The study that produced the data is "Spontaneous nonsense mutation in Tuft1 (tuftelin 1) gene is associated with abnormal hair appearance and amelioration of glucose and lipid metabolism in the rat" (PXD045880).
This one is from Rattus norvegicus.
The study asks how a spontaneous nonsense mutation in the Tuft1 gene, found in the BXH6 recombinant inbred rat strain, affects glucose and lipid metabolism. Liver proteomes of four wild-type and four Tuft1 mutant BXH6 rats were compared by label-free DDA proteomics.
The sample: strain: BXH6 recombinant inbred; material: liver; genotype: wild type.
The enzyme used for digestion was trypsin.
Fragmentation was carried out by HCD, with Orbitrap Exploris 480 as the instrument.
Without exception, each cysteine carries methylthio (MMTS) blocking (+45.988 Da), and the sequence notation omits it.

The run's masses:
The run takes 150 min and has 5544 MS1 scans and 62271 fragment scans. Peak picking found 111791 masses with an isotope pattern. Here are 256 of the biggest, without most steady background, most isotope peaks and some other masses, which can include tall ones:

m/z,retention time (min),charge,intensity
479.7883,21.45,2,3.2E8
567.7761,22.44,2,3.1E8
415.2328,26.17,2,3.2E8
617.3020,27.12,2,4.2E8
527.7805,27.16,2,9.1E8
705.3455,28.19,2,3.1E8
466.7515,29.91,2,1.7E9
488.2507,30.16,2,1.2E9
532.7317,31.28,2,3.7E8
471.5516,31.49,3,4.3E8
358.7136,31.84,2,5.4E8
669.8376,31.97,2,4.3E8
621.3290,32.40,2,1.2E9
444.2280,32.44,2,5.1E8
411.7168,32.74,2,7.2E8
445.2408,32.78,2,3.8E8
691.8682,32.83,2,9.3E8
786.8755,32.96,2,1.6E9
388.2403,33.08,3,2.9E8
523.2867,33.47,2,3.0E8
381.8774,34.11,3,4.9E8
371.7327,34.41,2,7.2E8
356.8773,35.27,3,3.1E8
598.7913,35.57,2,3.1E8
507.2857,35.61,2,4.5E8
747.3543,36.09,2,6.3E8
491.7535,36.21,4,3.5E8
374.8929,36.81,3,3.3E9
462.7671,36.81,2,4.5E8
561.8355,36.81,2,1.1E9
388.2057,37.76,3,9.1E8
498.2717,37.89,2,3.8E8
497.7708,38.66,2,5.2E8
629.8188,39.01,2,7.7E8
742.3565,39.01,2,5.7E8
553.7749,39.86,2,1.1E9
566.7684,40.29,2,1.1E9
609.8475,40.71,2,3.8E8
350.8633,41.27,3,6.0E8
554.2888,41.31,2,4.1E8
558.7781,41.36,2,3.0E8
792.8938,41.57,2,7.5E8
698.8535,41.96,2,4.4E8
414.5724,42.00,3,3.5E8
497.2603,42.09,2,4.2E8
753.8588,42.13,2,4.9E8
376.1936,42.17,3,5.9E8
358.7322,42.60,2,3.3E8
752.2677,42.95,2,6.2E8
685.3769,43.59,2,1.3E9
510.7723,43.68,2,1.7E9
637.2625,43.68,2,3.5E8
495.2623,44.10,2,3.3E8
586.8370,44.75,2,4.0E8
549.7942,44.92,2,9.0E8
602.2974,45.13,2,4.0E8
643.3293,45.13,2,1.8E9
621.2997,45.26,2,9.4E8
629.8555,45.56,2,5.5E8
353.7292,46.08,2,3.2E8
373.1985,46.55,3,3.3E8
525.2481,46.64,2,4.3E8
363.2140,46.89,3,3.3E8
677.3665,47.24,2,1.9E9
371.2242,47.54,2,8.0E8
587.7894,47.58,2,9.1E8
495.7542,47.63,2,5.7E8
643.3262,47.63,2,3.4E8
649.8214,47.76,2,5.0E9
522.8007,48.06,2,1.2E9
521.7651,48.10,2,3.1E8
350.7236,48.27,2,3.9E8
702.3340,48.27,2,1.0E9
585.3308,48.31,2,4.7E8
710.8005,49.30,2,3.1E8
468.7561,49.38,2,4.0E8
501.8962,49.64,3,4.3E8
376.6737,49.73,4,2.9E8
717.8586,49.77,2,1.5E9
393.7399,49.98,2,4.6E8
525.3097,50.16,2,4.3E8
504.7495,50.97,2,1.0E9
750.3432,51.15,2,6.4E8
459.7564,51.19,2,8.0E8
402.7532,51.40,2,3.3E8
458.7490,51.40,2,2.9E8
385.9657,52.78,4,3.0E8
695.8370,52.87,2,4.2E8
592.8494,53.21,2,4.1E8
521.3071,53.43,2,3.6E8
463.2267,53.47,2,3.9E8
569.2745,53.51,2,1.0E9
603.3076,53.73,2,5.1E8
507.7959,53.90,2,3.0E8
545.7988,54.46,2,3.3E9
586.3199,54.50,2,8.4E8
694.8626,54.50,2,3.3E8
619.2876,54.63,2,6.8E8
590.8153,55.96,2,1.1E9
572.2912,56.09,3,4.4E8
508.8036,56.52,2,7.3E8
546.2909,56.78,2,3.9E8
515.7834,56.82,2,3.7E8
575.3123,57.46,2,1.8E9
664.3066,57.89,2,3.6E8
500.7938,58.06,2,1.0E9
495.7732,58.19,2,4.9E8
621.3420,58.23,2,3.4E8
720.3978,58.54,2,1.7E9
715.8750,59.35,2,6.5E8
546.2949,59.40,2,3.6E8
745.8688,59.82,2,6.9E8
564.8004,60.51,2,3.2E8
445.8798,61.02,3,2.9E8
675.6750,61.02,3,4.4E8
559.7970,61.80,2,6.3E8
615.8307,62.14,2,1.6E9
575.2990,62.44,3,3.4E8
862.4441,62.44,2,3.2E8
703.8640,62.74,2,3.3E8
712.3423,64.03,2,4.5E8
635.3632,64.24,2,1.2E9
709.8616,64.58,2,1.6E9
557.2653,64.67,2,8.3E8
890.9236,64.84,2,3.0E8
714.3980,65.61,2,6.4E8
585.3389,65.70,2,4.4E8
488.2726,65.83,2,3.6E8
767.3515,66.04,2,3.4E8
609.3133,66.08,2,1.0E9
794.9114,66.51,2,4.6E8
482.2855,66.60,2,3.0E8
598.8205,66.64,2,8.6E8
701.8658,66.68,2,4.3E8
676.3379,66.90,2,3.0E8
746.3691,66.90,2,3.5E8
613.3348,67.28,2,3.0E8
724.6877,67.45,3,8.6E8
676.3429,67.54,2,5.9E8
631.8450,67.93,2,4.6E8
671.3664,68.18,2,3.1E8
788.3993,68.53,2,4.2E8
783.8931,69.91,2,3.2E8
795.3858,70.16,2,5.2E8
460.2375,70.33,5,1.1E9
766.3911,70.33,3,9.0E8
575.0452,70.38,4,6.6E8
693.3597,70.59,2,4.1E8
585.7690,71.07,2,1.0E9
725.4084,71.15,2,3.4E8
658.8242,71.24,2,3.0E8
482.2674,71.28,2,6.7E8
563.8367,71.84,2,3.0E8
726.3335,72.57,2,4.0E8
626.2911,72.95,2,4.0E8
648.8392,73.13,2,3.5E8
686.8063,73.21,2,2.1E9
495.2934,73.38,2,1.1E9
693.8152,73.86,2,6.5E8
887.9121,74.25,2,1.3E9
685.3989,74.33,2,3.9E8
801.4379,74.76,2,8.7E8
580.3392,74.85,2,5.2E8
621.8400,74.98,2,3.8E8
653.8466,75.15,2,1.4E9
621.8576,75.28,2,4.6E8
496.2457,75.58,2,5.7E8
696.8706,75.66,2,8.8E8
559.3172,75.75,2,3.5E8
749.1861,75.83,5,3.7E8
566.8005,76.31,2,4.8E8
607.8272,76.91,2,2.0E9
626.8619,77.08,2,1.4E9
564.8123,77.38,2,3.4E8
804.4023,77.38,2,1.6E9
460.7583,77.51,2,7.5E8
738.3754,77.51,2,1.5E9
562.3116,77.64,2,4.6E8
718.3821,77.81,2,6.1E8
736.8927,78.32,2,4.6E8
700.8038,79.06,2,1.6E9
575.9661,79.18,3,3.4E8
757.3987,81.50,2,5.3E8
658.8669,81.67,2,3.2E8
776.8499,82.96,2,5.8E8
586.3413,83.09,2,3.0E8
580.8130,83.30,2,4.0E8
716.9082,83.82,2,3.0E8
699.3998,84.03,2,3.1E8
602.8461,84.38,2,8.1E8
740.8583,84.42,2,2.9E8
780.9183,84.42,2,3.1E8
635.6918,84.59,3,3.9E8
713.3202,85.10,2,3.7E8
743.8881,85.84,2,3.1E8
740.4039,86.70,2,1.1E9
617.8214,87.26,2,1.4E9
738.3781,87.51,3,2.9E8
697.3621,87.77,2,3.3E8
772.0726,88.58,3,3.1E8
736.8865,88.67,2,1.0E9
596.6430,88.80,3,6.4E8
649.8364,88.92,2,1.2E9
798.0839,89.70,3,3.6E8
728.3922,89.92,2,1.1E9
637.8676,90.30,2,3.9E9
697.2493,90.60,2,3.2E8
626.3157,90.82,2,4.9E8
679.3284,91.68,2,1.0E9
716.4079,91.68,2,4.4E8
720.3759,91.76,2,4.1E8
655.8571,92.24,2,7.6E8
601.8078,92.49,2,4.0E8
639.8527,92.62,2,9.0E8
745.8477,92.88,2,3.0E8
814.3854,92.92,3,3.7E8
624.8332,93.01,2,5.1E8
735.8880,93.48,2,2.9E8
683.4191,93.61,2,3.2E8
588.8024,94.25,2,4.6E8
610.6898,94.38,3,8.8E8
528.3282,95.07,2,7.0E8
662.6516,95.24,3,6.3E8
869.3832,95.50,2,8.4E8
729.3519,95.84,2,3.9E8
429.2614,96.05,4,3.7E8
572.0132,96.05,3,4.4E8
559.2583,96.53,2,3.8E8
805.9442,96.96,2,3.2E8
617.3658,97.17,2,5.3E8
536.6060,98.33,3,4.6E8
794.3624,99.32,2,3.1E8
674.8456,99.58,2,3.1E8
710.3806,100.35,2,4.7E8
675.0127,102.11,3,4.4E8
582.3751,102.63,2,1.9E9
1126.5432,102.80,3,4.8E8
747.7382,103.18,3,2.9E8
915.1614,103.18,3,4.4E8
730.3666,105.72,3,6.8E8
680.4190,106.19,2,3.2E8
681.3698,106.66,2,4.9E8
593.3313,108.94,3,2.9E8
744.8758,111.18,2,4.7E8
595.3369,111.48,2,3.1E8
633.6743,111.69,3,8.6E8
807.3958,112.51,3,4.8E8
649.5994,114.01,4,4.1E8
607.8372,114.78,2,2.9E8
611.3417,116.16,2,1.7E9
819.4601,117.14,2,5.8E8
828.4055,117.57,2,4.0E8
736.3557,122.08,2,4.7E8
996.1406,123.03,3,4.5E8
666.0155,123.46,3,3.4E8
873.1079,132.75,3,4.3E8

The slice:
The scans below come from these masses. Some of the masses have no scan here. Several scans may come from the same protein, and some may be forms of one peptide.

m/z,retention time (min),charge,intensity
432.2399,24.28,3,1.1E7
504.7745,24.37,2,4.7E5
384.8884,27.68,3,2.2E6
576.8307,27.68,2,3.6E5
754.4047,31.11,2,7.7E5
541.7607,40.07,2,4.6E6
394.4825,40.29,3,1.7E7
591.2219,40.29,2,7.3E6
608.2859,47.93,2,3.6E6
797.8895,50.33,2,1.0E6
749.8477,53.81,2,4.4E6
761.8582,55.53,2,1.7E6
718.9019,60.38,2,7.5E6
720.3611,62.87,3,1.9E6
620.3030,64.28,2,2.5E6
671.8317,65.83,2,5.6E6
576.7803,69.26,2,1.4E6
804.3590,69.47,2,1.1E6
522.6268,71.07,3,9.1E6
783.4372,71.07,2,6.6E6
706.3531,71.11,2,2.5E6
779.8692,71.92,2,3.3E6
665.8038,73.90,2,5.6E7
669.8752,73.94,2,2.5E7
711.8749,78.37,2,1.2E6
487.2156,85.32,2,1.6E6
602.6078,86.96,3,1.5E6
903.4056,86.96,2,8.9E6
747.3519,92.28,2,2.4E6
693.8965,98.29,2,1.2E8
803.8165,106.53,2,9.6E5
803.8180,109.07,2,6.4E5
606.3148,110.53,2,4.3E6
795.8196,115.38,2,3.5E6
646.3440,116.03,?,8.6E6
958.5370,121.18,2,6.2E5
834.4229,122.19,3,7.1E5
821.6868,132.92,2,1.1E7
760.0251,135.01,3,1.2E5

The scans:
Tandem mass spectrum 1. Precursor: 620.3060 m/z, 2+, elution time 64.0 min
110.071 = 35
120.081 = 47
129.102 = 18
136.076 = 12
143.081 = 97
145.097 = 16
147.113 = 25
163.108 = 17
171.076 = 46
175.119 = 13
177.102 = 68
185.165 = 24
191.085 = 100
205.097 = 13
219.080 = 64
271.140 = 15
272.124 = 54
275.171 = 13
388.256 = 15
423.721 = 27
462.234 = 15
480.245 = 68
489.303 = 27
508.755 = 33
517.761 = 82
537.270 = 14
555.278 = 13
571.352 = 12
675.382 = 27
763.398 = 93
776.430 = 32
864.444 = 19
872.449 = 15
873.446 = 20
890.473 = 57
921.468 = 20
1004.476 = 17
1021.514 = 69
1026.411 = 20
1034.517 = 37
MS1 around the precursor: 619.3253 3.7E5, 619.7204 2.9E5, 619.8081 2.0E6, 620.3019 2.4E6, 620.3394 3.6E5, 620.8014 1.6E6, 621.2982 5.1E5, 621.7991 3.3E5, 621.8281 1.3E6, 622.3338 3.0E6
Possible peptides:
  SMMNTWTLQK (prob. 90%)
Peaks accounted for: 129.102 is y1-H2O | 147.113 is y1 | 191.085 is a2 | 219.080 is b2 | 275.171 is y2 | 388.256 is y3 | 489.303 is y4 | 675.382 is y5 | 776.430 is y6 | 873.446 is y7-NH3 | 890.473 is y7 | 1021.514 is y8

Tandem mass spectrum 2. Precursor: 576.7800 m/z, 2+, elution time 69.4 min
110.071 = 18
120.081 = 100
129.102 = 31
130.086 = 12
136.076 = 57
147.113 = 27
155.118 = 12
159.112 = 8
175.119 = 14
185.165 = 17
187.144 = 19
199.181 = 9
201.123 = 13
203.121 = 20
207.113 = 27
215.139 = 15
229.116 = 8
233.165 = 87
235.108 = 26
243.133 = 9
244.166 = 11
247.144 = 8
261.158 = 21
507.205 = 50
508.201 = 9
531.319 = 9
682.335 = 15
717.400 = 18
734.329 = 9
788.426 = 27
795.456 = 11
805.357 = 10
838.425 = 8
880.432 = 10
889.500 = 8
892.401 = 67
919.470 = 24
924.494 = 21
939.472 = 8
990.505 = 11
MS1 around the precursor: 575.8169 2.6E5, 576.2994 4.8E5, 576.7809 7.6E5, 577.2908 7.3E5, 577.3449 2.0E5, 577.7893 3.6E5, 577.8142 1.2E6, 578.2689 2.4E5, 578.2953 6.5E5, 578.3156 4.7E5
Possible peptides:
  FISANLPCNK (prob. 99%)
Peaks accounted for: 120.081 is imm F | 129.102 is y1-H2O | 130.086 is y1-NH3 | 147.113 is y1 | 201.123 is int IS | 233.165 is a2 | 261.158 is b2 | 507.205 is y4 | 734.329 is y6 | 805.357 is y7 | 892.401 is b8

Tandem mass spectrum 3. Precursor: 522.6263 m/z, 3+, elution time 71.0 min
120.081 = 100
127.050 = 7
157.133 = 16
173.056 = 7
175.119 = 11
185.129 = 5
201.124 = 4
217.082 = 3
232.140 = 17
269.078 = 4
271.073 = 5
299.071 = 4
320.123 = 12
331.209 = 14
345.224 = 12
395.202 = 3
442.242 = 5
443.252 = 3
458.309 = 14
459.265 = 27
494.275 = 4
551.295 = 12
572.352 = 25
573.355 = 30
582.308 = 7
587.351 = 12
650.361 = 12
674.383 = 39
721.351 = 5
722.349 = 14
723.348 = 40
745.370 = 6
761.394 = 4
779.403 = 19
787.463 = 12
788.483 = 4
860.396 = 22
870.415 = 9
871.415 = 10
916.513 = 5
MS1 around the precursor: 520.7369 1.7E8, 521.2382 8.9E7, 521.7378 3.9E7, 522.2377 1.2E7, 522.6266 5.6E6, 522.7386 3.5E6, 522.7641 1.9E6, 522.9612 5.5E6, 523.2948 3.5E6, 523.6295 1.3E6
Possible peptides:
  GHTVVGVEISEIGIR (prob. 99%)
Peaks accounted for: 175.119 is y1 | 345.224 is y3 | 395.202 is b4 | 443.252 is int ISEI | 458.309 is y4 | 494.275 is b5 | 551.295 is b6 | 587.351 is y5 | 650.361 is b7 | 674.383 is y6 | 761.394 is b8-H2O | 779.403 is b8 | 787.463 is y7 | 916.513 is y8

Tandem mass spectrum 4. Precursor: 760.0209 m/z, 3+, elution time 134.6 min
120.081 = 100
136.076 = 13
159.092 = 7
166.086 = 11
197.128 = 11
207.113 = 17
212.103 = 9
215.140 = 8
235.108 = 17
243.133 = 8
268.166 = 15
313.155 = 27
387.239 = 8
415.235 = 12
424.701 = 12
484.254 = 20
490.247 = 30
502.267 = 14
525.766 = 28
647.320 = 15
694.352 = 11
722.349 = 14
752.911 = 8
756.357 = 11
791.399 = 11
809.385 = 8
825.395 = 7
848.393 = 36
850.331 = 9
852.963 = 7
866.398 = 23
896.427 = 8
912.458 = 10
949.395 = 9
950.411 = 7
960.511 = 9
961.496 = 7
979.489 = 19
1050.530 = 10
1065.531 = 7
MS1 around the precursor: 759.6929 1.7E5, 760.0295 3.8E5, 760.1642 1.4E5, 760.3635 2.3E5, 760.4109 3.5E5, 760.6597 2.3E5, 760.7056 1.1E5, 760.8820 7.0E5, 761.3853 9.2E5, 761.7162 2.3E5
Possible peptides:
  TGMVLLCGEITSMAMIDYQR (prob. 90%)
Peaks accounted for: 136.076 is imm Y | 484.254 is b5-H2O | 502.267 is b5 | 694.352 is y5 | 825.395 is y6 | 896.427 is y7 | 950.411 is b9

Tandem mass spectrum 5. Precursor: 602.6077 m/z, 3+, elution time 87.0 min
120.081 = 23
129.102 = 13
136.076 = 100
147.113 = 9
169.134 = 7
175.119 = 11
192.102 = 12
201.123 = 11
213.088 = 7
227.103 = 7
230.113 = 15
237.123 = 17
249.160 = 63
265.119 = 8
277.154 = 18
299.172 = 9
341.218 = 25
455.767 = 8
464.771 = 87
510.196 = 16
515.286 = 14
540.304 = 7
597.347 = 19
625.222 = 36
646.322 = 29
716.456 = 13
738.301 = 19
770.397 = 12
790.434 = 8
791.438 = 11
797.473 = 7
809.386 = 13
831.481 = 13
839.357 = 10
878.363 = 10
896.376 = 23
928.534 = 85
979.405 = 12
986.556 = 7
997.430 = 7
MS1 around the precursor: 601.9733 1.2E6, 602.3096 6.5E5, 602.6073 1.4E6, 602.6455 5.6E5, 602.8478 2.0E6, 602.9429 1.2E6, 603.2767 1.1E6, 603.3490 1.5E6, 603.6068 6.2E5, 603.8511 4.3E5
Possible peptides:
  KGTDIMYTGTLDCWR (prob. 99%)
Peaks accounted for: 136.076 is imm Y | 175.119 is y1 | 510.196 is y3 | 515.286 is b5 | 625.222 is y4 | 646.322 is b6 | 738.301 is y5 | 809.386 is b7 | 839.357 is y6 | 878.363 is y7-H2O | 896.376 is y7 | 979.405 is y8-H2O | 997.430 is y8

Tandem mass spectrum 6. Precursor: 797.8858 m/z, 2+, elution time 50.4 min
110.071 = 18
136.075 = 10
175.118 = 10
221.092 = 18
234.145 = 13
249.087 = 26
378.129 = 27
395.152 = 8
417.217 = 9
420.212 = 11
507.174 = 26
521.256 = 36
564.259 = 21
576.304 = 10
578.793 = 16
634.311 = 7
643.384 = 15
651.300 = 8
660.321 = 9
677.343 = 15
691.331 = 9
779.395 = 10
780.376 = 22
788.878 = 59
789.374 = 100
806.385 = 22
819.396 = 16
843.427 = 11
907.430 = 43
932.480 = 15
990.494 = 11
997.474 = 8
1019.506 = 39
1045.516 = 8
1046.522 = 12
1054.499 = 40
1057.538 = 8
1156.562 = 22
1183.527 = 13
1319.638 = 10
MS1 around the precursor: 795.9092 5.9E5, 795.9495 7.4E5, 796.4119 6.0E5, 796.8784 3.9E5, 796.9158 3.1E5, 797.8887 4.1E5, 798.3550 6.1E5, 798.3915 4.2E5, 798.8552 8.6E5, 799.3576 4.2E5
Possible peptides:
  QFYHSIQDLSGGSR (prob. 99%)
Peaks accounted for: 110.071 is imm H | 136.075 is imm Y | 175.118 is y1 | 576.304 is y6 | 578.793 is y11²⁺ | 660.321 is y12²⁺ | 691.331 is y7 | 788.878 is parent-H2O²⁺ | 789.374 is parent-NH3²⁺ | 819.396 is y8 | 932.480 is y9 | 1019.506 is y10 | 1156.562 is y11 | 1319.638 is y12

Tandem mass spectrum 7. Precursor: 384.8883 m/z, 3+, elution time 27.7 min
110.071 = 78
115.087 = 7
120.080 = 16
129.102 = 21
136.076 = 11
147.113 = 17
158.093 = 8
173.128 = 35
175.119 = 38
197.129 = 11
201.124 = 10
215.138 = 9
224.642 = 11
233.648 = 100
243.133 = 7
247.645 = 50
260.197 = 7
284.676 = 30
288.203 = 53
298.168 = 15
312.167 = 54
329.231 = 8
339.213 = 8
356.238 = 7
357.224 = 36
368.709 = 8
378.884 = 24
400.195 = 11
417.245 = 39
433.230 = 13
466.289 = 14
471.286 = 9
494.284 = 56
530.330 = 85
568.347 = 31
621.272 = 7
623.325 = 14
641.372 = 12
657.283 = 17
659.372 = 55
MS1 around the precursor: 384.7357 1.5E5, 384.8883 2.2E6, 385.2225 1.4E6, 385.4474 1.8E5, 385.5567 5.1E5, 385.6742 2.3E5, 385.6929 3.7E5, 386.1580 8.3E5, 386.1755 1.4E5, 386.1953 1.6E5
Possible peptides:
  RLSHELELR (prob. 99%)
Peaks accounted for: 110.071 is imm H | 158.093 is y1-NH3 | 173.128 is int LS-CO | 175.119 is y1 | 201.124 is int LS | 215.138 is int EL-CO | 243.133 is int EL | 247.645 is b4²⁺ | 288.203 is y2 | 312.167 is b5²⁺ | 329.231 is a3 | 339.213 is b3-H2O | 357.224 is b3 | 368.709 is b6²⁺ | 378.884 is parent-H2O³⁺ | 417.245 is y3 | 433.230 is b7²⁺ | 466.289 is a4 | 494.284 is b4 | 530.330 is y4 | 623.325 is b5 | 659.372 is y5

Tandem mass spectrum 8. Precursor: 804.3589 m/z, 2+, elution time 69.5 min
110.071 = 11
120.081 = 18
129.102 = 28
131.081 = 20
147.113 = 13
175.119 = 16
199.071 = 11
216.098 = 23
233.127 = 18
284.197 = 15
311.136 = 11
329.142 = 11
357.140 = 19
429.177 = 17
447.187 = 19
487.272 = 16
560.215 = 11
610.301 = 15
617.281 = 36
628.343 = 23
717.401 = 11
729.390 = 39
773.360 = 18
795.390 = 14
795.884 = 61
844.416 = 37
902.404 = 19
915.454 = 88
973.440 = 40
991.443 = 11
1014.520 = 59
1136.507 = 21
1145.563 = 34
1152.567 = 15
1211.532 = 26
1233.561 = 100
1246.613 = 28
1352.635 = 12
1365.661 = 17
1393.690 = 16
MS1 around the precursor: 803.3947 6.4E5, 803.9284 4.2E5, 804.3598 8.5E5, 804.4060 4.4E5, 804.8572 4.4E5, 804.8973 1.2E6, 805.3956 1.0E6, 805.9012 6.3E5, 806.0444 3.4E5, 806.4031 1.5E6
Possible peptides:
  ESGTPYAEYGGWYK (prob. 99%)
Peaks accounted for: 129.102 is y1-H2O | 147.113 is y1 | 199.071 is b2-H2O | 357.140 is b4-H2O | 610.301 is y5 | 617.281 is y10²⁺ | 773.360 is y6 | 902.404 is y7 | 973.440 is y8 | 1136.507 is y9 | 1233.561 is y10
Likely interfering peptide: QSFTMVADTPENLR (2+), giving 175.119 is y1 | 216.098 is b2 | 628.343 is y5 | 729.390 is y6 | 844.416 is y7 | 915.454 is y8 | 1014.520 is y9 | 1145.563 is y10 | 1246.613 is y11

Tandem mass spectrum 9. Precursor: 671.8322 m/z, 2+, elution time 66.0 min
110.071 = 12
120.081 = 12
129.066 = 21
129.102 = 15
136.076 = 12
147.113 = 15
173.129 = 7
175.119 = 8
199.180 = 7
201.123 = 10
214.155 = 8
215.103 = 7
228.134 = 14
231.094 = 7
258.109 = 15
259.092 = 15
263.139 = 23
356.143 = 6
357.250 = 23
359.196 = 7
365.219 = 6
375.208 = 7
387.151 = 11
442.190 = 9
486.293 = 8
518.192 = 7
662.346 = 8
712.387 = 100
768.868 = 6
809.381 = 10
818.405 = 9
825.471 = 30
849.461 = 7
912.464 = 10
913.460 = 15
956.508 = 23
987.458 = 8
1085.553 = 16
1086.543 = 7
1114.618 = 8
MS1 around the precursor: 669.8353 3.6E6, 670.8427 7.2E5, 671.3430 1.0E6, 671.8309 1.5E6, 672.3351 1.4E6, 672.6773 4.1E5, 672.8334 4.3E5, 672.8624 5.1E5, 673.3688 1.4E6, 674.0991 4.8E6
Possible peptides:
  GAEEMLPEEPLK (prob. 99%)
Peaks accounted for: 129.066 is b2 | 129.102 is y1-H2O | 147.113 is y1 | 258.109 is b3 | 259.092 is int EE | 356.143 is int PEE | 357.250 is y3 | 387.151 is b4 | 486.293 is y4 | 518.192 is b5 | 712.387 is y6 | 825.471 is y7 | 956.508 is y8 | 1085.553 is y9

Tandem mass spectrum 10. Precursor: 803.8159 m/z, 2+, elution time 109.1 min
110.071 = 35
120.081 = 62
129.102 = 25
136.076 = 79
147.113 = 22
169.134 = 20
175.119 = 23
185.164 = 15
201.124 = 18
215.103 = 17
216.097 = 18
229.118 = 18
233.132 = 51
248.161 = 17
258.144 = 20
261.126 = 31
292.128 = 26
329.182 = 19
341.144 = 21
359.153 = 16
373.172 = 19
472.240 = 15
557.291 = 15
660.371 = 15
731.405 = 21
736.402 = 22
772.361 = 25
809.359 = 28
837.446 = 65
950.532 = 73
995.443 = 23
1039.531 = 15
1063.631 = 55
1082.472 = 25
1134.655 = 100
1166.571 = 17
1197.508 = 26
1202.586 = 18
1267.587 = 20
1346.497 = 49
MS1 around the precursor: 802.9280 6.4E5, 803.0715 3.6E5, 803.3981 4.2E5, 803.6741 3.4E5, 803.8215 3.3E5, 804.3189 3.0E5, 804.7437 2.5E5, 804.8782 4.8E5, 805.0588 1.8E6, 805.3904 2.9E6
Possible peptides:
  M(+15.99)LCDSWCIEAATR (prob. 99%)
Peaks accounted for: 175.119 is y1 | 233.132 is a2 | 261.126 is b2 | 373.172 is int EAAT | 660.371 is y6 | 809.359 is y7 | 995.443 is y8 | 1082.472 is y9 | 1197.508 is y10 | 1346.497 is y11

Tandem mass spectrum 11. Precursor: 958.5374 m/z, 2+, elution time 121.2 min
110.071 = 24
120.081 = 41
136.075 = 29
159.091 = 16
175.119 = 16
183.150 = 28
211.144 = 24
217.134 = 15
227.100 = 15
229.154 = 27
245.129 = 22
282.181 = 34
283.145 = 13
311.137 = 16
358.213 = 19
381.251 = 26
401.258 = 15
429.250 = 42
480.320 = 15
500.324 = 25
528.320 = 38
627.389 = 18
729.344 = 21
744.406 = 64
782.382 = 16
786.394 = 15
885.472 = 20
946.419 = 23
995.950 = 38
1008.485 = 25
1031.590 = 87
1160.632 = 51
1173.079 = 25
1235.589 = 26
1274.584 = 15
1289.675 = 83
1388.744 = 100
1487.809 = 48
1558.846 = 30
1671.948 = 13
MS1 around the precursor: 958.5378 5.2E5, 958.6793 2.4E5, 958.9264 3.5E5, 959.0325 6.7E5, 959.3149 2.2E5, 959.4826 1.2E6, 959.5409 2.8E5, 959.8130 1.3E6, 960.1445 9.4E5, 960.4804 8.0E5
Possible peptides:
  FPLAVVEEPITVEVAFR (prob. 99%)
Peaks accounted for: 120.081 is imm F | 175.119 is y1 | 183.150 is int PL-CO | 211.144 is int PL | 217.134 is a2 | 245.129 is b2 | 282.181 is int PLA | 358.213 is b3 | 381.251 is int PLAV | 401.258 is a4 | 429.250 is b4 | 480.320 is int PLAVV | 500.324 is a5 | 528.320 is b5 | 627.389 is b6 | 744.406 is y13²⁺ | 885.472 is b8 | 1031.590 is y9 | 1160.632 is y10 | 1289.675 is y11 | 1388.744 is y12 | 1487.809 is y13 | 1558.846 is y14 | 1671.948 is y15

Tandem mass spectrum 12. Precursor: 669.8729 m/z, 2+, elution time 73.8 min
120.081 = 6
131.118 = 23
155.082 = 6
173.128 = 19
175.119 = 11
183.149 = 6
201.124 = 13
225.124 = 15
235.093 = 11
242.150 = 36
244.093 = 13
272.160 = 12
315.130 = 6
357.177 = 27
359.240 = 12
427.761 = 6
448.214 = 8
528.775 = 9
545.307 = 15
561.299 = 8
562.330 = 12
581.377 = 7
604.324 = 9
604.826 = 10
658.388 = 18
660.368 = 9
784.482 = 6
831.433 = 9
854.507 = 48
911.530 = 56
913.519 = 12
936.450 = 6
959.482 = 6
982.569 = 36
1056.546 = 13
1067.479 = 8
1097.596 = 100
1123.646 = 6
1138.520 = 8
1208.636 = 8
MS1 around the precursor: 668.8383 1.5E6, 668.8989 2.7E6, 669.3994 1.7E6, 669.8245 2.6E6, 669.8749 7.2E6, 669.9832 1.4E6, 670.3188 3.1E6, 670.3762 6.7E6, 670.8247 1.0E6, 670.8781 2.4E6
Possible peptides:
  IQDAGPVLADALR (prob. 99%)
Peaks accounted for: 155.082 is int GP | 175.119 is y1 | 225.124 is b2-NH3 | 242.150 is b2 | 244.093 is int QD | 315.130 is int QDA | 357.177 is b3 | 359.240 is y3 | 427.761 is y8²⁺ | 545.307 is y5 | 604.324 is y12-H2O²⁺ | 604.826 is y12-H2O²⁺ 13C | 658.388 is y6 | 854.507 is y8 | 911.530 is y9 | 982.569 is y10 | 1097.596 is y11 | 1208.636 is y12-NH3

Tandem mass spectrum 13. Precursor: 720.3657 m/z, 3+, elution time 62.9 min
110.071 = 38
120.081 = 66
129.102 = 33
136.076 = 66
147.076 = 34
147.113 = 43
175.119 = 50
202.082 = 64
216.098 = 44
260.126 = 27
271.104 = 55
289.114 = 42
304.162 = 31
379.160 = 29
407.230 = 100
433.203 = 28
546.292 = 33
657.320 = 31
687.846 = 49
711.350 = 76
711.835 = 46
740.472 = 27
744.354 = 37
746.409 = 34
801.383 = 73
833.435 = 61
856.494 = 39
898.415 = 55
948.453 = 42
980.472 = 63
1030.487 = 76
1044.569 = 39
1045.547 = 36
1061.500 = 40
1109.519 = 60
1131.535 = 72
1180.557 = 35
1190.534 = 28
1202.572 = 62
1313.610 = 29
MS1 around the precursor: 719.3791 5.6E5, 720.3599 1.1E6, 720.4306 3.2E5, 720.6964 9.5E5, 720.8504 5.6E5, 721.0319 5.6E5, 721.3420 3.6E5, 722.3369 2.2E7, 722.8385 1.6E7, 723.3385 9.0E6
Possible peptides:
  SNSIAAVSVQATGTQSSYPYK (prob. 90%)
Peaks accounted for: 129.102 is y1-H2O | 136.076 is imm Y | 147.076 is y2-NH3²⁺ | 147.113 is y1 | 202.082 is b2 | 271.104 is b3-H2O | 289.114 is b3 | 407.230 is y3 | 657.320 is y5 | 744.354 is y6 | 1030.487 is y9 | 1131.535 is y10 | 1202.572 is y11 | 1313.610 is y12-NH3
Likely interfering peptide: TGTAEM(+15.99)SSILEER (2+), giving 175.119 is y1 | 260.126 is b3 | 304.162 is y2 | 433.203 is y3 | 546.292 is y4 | 746.409 is y6 | 833.435 is y7 | 980.472 is y8 | 1109.519 is y9 | 1180.557 is y10

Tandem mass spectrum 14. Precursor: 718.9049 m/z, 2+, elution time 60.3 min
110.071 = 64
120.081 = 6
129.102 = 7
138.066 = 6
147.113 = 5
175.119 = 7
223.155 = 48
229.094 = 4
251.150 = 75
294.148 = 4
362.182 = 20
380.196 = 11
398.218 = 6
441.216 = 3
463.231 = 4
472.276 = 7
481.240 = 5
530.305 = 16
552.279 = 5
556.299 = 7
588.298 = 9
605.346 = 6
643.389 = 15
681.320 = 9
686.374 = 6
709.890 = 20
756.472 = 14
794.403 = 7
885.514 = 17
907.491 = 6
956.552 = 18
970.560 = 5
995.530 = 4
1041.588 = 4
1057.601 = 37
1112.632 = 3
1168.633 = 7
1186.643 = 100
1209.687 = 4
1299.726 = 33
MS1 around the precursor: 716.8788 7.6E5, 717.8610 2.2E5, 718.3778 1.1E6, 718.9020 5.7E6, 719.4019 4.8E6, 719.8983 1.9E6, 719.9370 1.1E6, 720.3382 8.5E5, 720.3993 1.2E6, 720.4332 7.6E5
Possible peptides:
  HLETAEILGANIR (prob. 90%)
Peaks accounted for: 110.071 is imm H | 175.119 is y1 | 223.155 is a2 | 251.150 is b2 | 362.182 is b3-H2O | 380.196 is b3 | 463.231 is b4-H2O | 481.240 is b4 | 530.305 is y5 | 552.279 is b5 | 643.389 is y6 | 681.320 is b6 | 709.890 is parent-H2O²⁺ | 756.472 is y7 | 794.403 is b7 | 885.514 is y8 | 907.491 is b8 | 956.552 is y9 | 1057.601 is y10 | 1168.633 is y11-H2O | 1186.643 is y11 | 1299.726 is y12

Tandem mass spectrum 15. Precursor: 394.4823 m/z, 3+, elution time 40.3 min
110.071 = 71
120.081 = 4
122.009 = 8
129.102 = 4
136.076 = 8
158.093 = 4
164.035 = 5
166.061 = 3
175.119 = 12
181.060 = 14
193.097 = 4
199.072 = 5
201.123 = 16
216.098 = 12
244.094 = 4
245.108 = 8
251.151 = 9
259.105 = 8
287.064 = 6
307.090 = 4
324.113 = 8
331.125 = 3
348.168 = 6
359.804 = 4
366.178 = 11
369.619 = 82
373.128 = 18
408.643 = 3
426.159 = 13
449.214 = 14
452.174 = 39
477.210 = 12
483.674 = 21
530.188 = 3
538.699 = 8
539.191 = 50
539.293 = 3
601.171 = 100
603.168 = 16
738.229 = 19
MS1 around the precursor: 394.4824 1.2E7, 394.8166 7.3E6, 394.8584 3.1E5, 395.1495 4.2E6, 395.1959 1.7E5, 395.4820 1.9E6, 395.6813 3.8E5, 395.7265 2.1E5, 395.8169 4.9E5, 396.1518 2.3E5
Possible peptides:
  SQDLHCGACR (prob. 99%)
Peaks accounted for: 110.071 is imm H | 158.093 is y1-NH3 | 175.119 is y1 | 199.072 is b2-NH3 | 216.098 is b2 | 244.094 is int QD | 251.151 is int LH | 287.064 is int HC | 307.090 is y2-NH3 | 324.113 is y2 | 331.125 is b3 | 366.178 is int DLH | 369.619 is y6²⁺ | 426.159 is y7²⁺ | 452.174 is y4 | 483.674 is y8²⁺ | 538.699 is y9-H2O²⁺ | 539.191 is y9-NH3²⁺ | 601.171 is y5 | 738.229 is y6

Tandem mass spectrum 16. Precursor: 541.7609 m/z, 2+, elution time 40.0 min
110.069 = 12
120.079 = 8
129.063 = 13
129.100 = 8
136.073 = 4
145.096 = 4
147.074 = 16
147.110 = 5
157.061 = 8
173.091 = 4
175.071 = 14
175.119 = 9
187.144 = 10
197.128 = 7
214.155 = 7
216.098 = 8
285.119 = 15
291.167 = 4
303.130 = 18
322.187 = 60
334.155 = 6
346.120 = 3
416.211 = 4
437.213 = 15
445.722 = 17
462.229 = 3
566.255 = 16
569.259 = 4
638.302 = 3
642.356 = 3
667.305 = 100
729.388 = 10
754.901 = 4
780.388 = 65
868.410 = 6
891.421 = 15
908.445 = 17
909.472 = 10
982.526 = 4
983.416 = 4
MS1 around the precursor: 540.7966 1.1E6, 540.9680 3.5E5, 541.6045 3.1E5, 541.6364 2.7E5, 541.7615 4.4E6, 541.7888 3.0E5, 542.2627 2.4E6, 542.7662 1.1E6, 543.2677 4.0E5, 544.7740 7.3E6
Possible peptides:
  SSQITEDFR (prob. 99%)
Peaks accounted for: 120.079 is imm F | 147.074 is a2 | 157.061 is b2-H2O | 175.071 is b2 | 175.119 is y1 | 216.098 is int SQ | 285.119 is b3-H2O | 303.130 is b3 | 322.187 is y2 | 334.155 is y5²⁺ | 416.211 is b4 | 437.213 is y3 | 445.722 is y7-H2O²⁺ | 566.255 is y4 | 667.305 is y5 | 780.388 is y6 | 891.421 is y7-NH3 | 908.445 is y7

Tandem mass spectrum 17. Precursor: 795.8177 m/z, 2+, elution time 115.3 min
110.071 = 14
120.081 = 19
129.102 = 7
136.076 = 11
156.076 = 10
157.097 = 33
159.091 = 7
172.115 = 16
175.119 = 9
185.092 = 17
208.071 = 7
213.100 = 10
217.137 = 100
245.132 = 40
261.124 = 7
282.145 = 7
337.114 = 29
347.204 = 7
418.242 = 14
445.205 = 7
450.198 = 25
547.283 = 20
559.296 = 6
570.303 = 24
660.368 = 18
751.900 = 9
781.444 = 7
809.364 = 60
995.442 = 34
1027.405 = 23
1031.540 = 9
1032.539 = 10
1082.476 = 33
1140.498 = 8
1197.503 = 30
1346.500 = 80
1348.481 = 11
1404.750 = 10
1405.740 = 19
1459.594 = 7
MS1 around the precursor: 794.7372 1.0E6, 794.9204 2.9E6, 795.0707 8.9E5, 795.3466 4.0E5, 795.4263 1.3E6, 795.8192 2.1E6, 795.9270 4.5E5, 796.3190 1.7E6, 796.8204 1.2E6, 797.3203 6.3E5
Against scan 10, this peptide measures about 16.00 Da lighter. Shared peaks include that scan's y1, y6, y7, y8, y9, y10 and y11. Moved by the same mass: that scan's b2 to 245.132.
Possible peptides:
  MLCDSWCIEAATR (prob. 99%)
Peaks accounted for: 159.091 is imm W | 175.119 is y1 | 217.137 is a2 | 245.132 is b2 | 347.204 is y3 | 418.242 is y4 | 547.283 is y5 | 660.368 is y6 | 809.364 is y7 | 995.442 is y8 | 1082.476 is y9 | 1197.503 is y10 | 1346.500 is y11 | 1459.594 is y12

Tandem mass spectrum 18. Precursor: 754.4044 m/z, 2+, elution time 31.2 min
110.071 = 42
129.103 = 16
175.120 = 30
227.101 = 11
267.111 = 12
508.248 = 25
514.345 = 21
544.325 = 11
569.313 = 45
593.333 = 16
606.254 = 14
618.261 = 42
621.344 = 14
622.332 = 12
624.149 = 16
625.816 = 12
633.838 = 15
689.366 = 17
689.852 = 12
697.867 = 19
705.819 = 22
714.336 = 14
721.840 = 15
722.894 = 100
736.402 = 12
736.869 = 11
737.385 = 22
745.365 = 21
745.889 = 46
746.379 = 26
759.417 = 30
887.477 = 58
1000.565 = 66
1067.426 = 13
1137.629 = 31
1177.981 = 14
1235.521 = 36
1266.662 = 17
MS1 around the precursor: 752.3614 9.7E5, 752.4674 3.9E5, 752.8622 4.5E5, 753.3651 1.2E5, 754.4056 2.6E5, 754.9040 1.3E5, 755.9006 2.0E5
Possible peptides:
  IQEHLQNTGLAQR (prob. 99%)
Peaks accounted for: 110.071 is imm H | 175.120 is y1 | 267.111 is int EH | 508.248 is b4 | 544.325 is y5 | 569.313 is y10²⁺ | 621.344 is b5 | 633.838 is y11²⁺ | 697.867 is y12²⁺ | 745.889 is parent-NH3²⁺ | 759.417 is y7 | 887.477 is y8 | 1000.565 is y9 | 1137.629 is y10 | 1266.662 is y11

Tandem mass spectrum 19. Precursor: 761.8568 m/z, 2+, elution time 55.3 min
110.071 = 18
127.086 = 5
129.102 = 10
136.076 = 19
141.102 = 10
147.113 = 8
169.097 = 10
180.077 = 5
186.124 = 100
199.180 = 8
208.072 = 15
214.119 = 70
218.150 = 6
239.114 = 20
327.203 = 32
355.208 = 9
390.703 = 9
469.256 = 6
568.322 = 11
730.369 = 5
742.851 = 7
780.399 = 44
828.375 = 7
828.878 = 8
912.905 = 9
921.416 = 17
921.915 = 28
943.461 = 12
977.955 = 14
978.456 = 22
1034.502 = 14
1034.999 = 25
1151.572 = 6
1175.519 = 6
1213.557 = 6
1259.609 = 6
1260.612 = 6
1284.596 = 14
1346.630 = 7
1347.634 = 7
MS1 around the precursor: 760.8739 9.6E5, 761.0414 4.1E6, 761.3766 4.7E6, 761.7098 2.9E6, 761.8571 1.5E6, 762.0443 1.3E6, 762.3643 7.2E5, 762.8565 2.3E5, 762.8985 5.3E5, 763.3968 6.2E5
Possible peptides:
  THADYVLEMNMAK (prob. 90%)
Peaks accounted for: 110.071 is imm H | 129.102 is y1-H2O | 136.076 is imm Y | 147.113 is y1 | 218.150 is y2 | 239.114 is b2 | 1213.557 is y10 | 1284.596 is y11

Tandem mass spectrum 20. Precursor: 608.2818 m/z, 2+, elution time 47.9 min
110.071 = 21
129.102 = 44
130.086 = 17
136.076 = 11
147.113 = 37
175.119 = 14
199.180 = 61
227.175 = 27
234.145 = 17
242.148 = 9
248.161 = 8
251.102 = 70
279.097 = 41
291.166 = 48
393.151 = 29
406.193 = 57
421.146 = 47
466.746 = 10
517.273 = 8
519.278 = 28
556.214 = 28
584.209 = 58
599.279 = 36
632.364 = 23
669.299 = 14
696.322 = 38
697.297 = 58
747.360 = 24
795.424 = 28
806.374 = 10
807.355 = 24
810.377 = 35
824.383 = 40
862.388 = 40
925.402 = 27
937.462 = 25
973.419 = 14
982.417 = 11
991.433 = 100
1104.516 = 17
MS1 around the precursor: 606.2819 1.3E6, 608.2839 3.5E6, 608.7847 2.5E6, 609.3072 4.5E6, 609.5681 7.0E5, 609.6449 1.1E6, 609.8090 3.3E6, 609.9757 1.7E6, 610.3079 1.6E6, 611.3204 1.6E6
Possible peptides:
  DYIQSTMETK (prob. 99%)
Peaks accounted for: 129.102 is y1-H2O | 130.086 is y1-NH3 | 136.076 is imm Y | 147.113 is y1 | 248.161 is y2 | 251.102 is a2 | 279.097 is b2 | 599.279 is parent-H2O²⁺ | 696.322 is y6 | 806.374 is y7-H2O | 807.355 is y7-NH3 | 824.383 is y7 | 937.462 is y8

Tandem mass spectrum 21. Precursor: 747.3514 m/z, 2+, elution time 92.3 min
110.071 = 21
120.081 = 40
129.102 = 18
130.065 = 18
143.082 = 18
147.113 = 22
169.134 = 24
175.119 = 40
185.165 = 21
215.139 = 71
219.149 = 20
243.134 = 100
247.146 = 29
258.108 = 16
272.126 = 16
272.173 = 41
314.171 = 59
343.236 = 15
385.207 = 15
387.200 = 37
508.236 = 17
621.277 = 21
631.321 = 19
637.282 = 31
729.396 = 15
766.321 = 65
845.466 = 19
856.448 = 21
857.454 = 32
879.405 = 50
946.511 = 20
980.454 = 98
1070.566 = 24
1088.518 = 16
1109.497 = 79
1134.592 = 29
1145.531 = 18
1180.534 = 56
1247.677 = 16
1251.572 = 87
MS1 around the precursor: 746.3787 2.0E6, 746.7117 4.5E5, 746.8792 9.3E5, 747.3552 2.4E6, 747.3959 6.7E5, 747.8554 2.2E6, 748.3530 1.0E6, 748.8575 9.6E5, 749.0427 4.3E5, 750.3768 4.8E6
Possible peptides:
  LEAAETLEECALR (prob. 99%)
Peaks accounted for: 143.082 is int AA | 175.119 is y1 | 215.139 is a2 | 243.134 is b2 | 272.126 is int EAA | 314.171 is b3 | 385.207 is b4 | 508.236 is y4 | 637.282 is y5 | 766.321 is y6 | 879.405 is y7 | 980.454 is y8 | 1109.497 is y9 | 1180.534 is y10 | 1251.572 is y11

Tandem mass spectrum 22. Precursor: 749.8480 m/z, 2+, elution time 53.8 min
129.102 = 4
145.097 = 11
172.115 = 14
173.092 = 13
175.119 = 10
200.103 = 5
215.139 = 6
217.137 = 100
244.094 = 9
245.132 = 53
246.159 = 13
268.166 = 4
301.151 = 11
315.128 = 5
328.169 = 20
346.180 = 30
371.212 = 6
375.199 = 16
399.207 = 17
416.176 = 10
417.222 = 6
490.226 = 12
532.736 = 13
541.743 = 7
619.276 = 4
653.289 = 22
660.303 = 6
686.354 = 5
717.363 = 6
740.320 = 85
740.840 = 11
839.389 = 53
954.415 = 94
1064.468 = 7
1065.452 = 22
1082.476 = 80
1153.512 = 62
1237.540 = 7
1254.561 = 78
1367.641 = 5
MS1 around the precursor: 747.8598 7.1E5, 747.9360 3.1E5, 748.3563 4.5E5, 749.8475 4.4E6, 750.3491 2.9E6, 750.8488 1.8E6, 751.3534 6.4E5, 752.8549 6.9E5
Possible peptides:
  MLTAQDVSYDEAR (prob. 99%)
Peaks accounted for: 145.097 is int TA-CO | 173.092 is int TA | 175.119 is y1 | 200.103 is int AQ | 215.139 is int LT | 217.137 is a2 | 244.094 is int QD | 245.132 is b2 | 246.159 is y2 | 301.151 is int TAQ | 315.128 is int AQD | 328.169 is b3-H2O | 346.180 is b3 | 375.199 is y3 | 399.207 is b4-H2O | 416.176 is int TAQD | 490.226 is y4 | 532.736 is y9-H2O²⁺ | 541.743 is y9²⁺ | 619.276 is y11-NH3²⁺ | 653.289 is y5 | 660.303 is b6 | 740.320 is y6 | 740.840 is parent-H2O²⁺ | 839.389 is y7 | 954.415 is y8 | 1064.468 is y9-H2O | 1065.452 is y9-NH3 | 1082.476 is y9 | 1153.512 is y10 | 1237.540 is y11-NH3 | 1254.561 is y11 | 1367.641 is y12

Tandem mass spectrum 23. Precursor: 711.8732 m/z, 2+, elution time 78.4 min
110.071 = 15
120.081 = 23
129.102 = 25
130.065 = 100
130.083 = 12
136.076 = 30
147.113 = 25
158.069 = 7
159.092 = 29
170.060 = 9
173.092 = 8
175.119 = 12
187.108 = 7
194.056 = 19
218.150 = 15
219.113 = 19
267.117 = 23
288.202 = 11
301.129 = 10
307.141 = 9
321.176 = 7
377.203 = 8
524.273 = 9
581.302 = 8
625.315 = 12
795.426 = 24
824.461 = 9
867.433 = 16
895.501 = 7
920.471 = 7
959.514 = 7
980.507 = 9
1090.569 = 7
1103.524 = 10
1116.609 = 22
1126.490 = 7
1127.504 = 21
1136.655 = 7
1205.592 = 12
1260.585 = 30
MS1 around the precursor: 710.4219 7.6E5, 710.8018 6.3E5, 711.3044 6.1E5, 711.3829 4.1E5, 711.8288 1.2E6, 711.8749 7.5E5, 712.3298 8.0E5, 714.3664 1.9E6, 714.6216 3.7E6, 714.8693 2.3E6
Possible peptides:
  (-17.03)-QMLTAAHALAVDAK (prob. 90%)
Peaks accounted for: 110.071 is imm H | 129.102 is y1-H2O | 147.113 is y1 | 218.150 is y2 | 824.461 is y8 | 895.501 is y9 | 920.471 is b9 | 1090.569 is b11 | 1205.592 is b12

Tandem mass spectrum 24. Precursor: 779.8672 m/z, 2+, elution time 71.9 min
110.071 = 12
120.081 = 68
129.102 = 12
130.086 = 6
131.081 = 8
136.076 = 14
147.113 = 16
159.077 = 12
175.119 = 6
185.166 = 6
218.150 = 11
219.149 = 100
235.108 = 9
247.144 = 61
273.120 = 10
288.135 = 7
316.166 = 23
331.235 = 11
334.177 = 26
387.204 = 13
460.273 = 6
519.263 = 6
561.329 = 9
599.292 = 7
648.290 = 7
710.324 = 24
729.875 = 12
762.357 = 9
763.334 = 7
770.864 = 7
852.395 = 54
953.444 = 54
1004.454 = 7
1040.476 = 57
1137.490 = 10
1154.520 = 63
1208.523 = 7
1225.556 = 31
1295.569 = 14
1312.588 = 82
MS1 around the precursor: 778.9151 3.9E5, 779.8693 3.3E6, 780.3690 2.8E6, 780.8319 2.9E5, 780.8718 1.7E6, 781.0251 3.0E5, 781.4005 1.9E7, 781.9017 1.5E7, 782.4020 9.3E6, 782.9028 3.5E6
Possible peptides:
  VFSANSTAACTELAK (prob. 99%)
Peaks accounted for: 120.081 is imm F | 129.102 is y1-H2O | 130.086 is y1-NH3 | 131.081 is int SA-CO | 147.113 is y1 | 159.077 is int SA | 218.150 is y2 | 219.149 is a2 | 235.108 is int FS | 247.144 is b2 | 273.120 is int SAN | 316.166 is b3-H2O | 331.235 is y3 | 334.177 is b3 | 387.204 is b4-H2O | 460.273 is y4 | 561.329 is y5 | 648.290 is y13-NH3²⁺ | 710.324 is y6 | 770.864 is parent-H2O²⁺ | 852.395 is y8 | 953.444 is y9 | 1040.476 is y10 | 1137.490 is y11-NH3 | 1154.520 is y11 | 1208.523 is y12-NH3 | 1225.556 is y12 | 1295.569 is y13-NH3 | 1312.588 is y13

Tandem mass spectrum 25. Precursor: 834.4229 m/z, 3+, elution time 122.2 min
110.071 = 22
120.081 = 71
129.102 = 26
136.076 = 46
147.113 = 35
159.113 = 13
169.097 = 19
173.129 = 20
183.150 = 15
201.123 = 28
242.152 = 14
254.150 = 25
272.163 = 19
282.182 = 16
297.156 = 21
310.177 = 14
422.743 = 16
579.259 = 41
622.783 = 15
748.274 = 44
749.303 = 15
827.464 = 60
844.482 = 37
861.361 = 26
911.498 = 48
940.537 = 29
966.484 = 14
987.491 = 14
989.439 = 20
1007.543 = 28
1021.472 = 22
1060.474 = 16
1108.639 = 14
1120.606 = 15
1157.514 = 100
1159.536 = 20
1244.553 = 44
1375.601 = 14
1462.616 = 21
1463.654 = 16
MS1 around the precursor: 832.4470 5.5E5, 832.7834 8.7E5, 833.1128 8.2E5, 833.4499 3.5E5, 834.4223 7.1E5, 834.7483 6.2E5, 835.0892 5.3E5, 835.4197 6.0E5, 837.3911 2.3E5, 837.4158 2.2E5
Possible peptides:
  ISALQSAGVIVSMSPAQLGTCMYK (prob. 90%)
Peaks accounted for: 129.102 is y1-H2O | 136.076 is imm Y | 147.113 is y1 | 169.097 is int PA | 173.129 is a2 | 201.123 is b2 | 242.152 is int LQ | 254.150 is b3-H2O | 272.163 is b3 | 297.156 is int PAQ | 310.177 is y2 | 579.259 is y10²⁺ | 622.783 is y11²⁺ | 748.274 is y6 | 827.464 is b9 | 861.361 is y7 | 940.537 is b10 | 989.439 is y8 | 1060.474 is y9 | 1108.639 is b12-H2O | 1157.514 is y10 | 1244.553 is y11 | 1375.601 is y12 | 1462.616 is y13

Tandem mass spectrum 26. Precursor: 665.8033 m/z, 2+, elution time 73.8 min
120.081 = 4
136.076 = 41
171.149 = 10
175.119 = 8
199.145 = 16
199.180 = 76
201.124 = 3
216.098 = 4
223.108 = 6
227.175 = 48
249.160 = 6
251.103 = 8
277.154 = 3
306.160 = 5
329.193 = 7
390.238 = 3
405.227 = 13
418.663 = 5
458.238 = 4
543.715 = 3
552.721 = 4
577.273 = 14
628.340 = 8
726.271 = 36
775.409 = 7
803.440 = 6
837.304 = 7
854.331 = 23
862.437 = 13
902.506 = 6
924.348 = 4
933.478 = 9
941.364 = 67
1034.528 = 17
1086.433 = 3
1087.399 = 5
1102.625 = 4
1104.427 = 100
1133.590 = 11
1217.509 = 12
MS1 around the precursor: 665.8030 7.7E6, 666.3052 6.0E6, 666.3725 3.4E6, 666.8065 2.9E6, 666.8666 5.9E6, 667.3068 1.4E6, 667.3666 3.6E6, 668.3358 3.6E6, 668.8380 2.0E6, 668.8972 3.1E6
Possible peptides:
  ILYSQCGDVMR (prob. 99%)
Peaks accounted for: 136.076 is imm Y | 175.119 is y1 | 199.180 is a2 | 216.098 is int SQ | 223.108 is int YS-CO | 227.175 is b2 | 249.160 is int LY-CO | 251.103 is int YS | 277.154 is int LY | 306.160 is y2 | 390.238 is b3 | 405.227 is y3 | 418.663 is y7-H2O²⁺ | 543.715 is y9-H2O²⁺ | 552.721 is y9²⁺ | 577.273 is y5 | 726.271 is y6 | 837.304 is y7-NH3 | 854.331 is y7 | 941.364 is y8 | 1087.399 is y9-NH3 | 1104.427 is y9 | 1217.509 is y10

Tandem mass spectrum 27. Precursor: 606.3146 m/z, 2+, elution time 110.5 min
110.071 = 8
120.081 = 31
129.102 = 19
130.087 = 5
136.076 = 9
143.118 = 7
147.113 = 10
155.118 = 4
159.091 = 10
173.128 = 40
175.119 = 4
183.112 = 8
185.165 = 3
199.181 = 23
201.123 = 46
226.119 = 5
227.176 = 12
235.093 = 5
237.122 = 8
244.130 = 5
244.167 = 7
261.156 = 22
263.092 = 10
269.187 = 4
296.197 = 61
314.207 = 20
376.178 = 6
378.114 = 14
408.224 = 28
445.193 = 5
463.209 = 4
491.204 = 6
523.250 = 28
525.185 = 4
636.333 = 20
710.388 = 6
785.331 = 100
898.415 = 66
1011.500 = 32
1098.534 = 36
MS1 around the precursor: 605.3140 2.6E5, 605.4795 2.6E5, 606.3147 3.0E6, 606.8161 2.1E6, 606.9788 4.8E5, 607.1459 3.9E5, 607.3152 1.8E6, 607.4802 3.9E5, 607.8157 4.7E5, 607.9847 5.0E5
Possible peptides:
  LSLLCIDFNK (prob. 99%)
Peaks accounted for: 120.081 is imm F | 129.102 is y1-H2O | 130.087 is y1-NH3 | 147.113 is y1 | 173.128 is a2 | 183.112 is b2-H2O | 199.181 is int LL-CO | 201.123 is b2 | 227.176 is int LL | 244.130 is y2-NH3 | 261.156 is y2 | 296.197 is b3-H2O | 314.207 is b3 | 378.114 is int CID | 408.224 is y3 | 523.250 is y4 | 525.185 is int CIDF | 636.333 is y5 | 785.331 is y6 | 898.415 is y7 | 1011.500 is y8 | 1098.534 is y9

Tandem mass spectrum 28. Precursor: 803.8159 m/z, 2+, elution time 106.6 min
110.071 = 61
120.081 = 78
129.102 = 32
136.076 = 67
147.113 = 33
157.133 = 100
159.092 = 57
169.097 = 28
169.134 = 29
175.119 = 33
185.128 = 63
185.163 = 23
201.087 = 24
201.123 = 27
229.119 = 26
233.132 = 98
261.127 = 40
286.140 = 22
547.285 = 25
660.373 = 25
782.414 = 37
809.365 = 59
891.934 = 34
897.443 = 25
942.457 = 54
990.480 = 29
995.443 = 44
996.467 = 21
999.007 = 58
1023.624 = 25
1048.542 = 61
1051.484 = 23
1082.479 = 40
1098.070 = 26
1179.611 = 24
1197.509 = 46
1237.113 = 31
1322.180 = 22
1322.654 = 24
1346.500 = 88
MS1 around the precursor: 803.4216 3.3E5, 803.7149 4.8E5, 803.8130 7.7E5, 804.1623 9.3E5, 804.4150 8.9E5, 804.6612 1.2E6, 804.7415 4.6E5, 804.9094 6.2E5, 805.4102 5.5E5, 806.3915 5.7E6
Same precursor as scan 10, but 3 min earlier. Recurring here: that scan's b2, y1, y6, y7, y8, y9, y10 and y11.
Possible peptides:
  M(+15.99)LCDSWCIEAATR (prob. 99%)
Peaks accounted for: 159.092 is imm W | 175.119 is y1 | 233.132 is a2 | 261.127 is b2 | 547.285 is y5 | 660.373 is y6 | 809.365 is y7 | 995.443 is y8 | 1082.479 is y9 | 1197.509 is y10 | 1346.500 is y11

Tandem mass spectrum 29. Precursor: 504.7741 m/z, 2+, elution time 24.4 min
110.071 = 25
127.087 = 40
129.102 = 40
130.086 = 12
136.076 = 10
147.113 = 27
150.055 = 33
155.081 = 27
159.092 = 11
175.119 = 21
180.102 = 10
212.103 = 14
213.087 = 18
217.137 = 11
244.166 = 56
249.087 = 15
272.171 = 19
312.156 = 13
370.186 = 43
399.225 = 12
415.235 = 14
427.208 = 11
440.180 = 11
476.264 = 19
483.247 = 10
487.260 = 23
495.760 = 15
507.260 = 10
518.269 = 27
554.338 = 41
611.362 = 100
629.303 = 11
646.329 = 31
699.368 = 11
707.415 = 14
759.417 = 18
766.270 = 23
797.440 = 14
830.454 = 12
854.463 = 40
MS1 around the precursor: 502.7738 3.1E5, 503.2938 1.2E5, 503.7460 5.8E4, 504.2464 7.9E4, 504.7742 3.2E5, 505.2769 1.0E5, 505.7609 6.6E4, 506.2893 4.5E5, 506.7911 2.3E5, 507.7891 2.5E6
Possible peptides:
  GPGWGPGKPR (prob. 99%)
Peaks accounted for: 127.087 is a2 | 155.081 is b2 | 159.092 is imm W | 175.119 is y1 | 212.103 is b3 | 272.171 is y2 | 399.225 is y7²⁺ | 476.264 is y9²⁺ | 554.338 is y5 | 611.362 is y6 | 797.440 is y7 | 854.463 is y8

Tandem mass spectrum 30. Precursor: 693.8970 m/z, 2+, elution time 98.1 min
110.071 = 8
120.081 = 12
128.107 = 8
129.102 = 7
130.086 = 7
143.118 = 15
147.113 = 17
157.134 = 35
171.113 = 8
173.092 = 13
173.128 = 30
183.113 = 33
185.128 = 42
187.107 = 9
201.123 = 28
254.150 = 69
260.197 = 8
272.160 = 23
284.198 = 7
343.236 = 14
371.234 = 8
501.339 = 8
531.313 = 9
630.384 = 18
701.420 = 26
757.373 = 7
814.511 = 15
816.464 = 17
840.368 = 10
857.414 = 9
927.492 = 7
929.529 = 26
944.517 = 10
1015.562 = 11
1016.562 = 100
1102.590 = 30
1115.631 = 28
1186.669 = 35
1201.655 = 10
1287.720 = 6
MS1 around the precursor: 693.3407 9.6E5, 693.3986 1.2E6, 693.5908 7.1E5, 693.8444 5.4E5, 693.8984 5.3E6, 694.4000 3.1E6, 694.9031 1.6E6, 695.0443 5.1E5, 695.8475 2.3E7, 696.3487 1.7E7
Possible peptides:
  VTAVSDIAEQLLK (prob. 99%)
Peaks accounted for: 129.102 is y1-H2O | 130.086 is y1-NH3 | 143.118 is int AV-CO | 147.113 is y1 | 171.113 is int AV | 173.092 is int TA | 173.128 is a2 | 183.113 is b2-H2O | 187.107 is int VS | 201.123 is b2 | 254.150 is b3-H2O | 260.197 is y2 | 272.160 is b3 | 501.339 is y4 | 630.384 is y5 | 701.420 is y6 | 814.511 is y7 | 929.529 is y8 | 1016.562 is y9 | 1115.631 is y10 | 1186.669 is y11 | 1287.720 is y12
Likely interfering peptide: ALVSAQWVAEALK (2+), giving 185.128 is b2 | 284.198 is b3 | 531.313 is y5 | 816.464 is y7 | 944.517 is y8 | 1015.562 is y9 | 1102.590 is y10 | 1201.655 is y11

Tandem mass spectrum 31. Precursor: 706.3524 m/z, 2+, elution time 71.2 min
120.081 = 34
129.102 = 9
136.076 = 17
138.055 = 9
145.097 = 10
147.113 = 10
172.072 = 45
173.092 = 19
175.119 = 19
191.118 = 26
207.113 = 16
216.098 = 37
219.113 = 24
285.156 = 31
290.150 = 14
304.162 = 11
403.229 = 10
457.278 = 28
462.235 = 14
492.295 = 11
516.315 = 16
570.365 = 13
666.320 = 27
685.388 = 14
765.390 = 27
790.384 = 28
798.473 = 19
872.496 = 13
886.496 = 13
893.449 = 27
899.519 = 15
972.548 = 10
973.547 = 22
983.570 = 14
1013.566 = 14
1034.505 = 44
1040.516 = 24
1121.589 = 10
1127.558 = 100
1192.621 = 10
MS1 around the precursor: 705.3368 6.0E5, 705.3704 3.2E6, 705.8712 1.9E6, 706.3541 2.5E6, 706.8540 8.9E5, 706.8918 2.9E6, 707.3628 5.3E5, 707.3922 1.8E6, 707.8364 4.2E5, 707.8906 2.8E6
Possible peptides:
  NGISFQVYDNVR (prob. 99%)
Peaks accounted for: 120.081 is imm F | 136.076 is imm Y | 172.072 is b2 | 175.119 is y1 | 285.156 is b3 | 462.235 is int SFQV | 666.320 is y5 | 765.390 is y6 | 893.449 is y7 | 1040.516 is y8 | 1127.558 is y9
Likely interfering peptide: TALNNTLDLPNVK (2+), giving 147.113 is y1 | 173.092 is b2 | 457.278 is y4 | 570.365 is y5 | 685.388 is y6 | 798.473 is y7 | 899.519 is y8 | 1013.566 is y9

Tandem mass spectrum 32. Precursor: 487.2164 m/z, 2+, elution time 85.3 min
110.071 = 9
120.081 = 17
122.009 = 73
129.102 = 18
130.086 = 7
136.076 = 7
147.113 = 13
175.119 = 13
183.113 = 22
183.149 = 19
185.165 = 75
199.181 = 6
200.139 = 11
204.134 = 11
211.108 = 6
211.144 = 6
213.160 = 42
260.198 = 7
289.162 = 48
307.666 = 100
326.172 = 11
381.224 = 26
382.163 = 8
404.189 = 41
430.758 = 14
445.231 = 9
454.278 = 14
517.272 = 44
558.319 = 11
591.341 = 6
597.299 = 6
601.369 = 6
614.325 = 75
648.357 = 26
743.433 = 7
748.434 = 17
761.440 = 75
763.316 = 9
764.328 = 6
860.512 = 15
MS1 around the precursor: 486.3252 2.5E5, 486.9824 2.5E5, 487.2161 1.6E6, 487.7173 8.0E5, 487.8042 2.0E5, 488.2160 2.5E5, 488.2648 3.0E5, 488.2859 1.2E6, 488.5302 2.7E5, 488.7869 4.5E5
Possible peptides:
  (-17.03)-QVCPLDNR (prob. 99%)
Peaks accounted for: 175.119 is y1 | 183.113 is a2 | 211.108 is b2 | 289.162 is y2 | 307.666 is y5²⁺ | 326.172 is int PLD | 382.163 is y6²⁺ | 404.189 is y3 | 517.272 is y4 | 597.299 is y5-NH3 | 614.325 is y5 | 763.316 is y6

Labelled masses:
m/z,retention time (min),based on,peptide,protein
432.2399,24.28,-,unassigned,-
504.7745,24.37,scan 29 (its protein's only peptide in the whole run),GPGWGPGKPR,Agmo (rests on one peptide)
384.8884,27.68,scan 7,RLSHELELR,Sptbn2
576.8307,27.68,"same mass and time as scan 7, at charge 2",RLSHELELR,Sptbn2
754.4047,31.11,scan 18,IQEHLQNTGLAQR,Htt
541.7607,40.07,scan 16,SSQITEDFR,Fads2
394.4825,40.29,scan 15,SQDLHCGACR,Cnpy2
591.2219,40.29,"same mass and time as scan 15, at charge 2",SQDLHCGACR,Cnpy2
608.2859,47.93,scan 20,DYIQSTMETK,Tp53rka
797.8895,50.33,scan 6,QFYHSIQDLSGGSR,Araf
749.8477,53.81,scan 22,MLTAQDVSYDEAR,Sptbn2
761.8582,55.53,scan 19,THADYVLEMNMAK,Thop1
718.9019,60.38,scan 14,HLETAEILGANIR,Adhfe1
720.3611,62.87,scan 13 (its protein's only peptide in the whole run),SNSIAAVSVQATGTQSSYPYK,Rbks (rests on one peptide)
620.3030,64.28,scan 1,SMMNTWTLQK,Erap1
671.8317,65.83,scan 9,GAEEMLPEEPLK,Erap1
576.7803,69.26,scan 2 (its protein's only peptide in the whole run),FISANLPCNK,Ptprf (rests on one peptide)
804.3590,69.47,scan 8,ESGTPYAEYGGWYK,Klc4
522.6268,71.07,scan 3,GHTVVGVEISEIGIR,Tpmt
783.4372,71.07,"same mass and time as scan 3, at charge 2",GHTVVGVEISEIGIR,Tpmt
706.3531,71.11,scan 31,NGISFQVYDNVR,Adhfe1
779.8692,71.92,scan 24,VFSANSTAACTELAK,Prpsap1
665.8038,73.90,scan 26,ILYSQCGDVMR,Myl6
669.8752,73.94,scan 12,IQDAGPVLADALR,Adhfe1
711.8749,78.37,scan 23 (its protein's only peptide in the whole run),(-17.03)-QMLTAAHALAVDAK,Ptk2 (rests on one peptide)
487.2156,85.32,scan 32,(-17.03)-QVCPLDNR,Rbx1
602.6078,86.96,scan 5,KGTDIMYTGTLDCWR,Slc25a5
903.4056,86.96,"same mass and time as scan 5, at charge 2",KGTDIMYTGTLDCWR,Slc25a5
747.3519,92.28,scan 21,LEAAETLEECALR,Klc4
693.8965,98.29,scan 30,VTAVSDIAEQLLK,Sptbn2
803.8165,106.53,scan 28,M(+15.99)LCDSWCIEAATR,Acadvl
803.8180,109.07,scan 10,M(+15.99)LCDSWCIEAATR,Acadvl
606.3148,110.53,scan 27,LSLLCIDFNK,Thop1
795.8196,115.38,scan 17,MLCDSWCIEAATR,Acadvl
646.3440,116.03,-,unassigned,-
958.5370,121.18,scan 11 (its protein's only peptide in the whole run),FPLAVVEEPITVEVAFR,Trappc8 (rests on one peptide)
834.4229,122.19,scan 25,ISALQSAGVIVSMSPAQLGTCMYK,Suclg1
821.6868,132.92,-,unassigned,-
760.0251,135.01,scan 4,TGMVLLCGEITSMAMIDYQR,Mat1a

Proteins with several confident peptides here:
- Scans 1 and 9: 2 peptides of Endoplasmic reticulum aminopeptidase 1 (Erap1, Q9JJ22). These scans cover residues 99-110 and 508-517 of its 930 residues.
- Scans 7, 22 and 30: 3 peptides of Spectrin beta chain, non-erythrocytic 2 (Sptbn2, Q9QWN8). These scans cover residues 908-920, 1298-1310 and 1572-1580 of its 2388 residues.
- Scans 8 and 21: 2 peptides of Kinesin light chain 4 (Klc4, Q5PQM2). These scans cover residues 441-454 and 480-492 of its 619 residues.
- Scans 12, 14 and 31: 3 peptides of Hydroxyacid-oxoacid transhydrogenase, mitochondrial (Adhfe1, Q4QQW3). These scans cover residues 100-111, 380-392 and 396-408 of its 467 residues.
- Scans 19 and 27: 2 peptides of Thimet oligopeptidase (Thop1, P24155). These scans cover residues 171-180 and 274-286 of its 687 residues.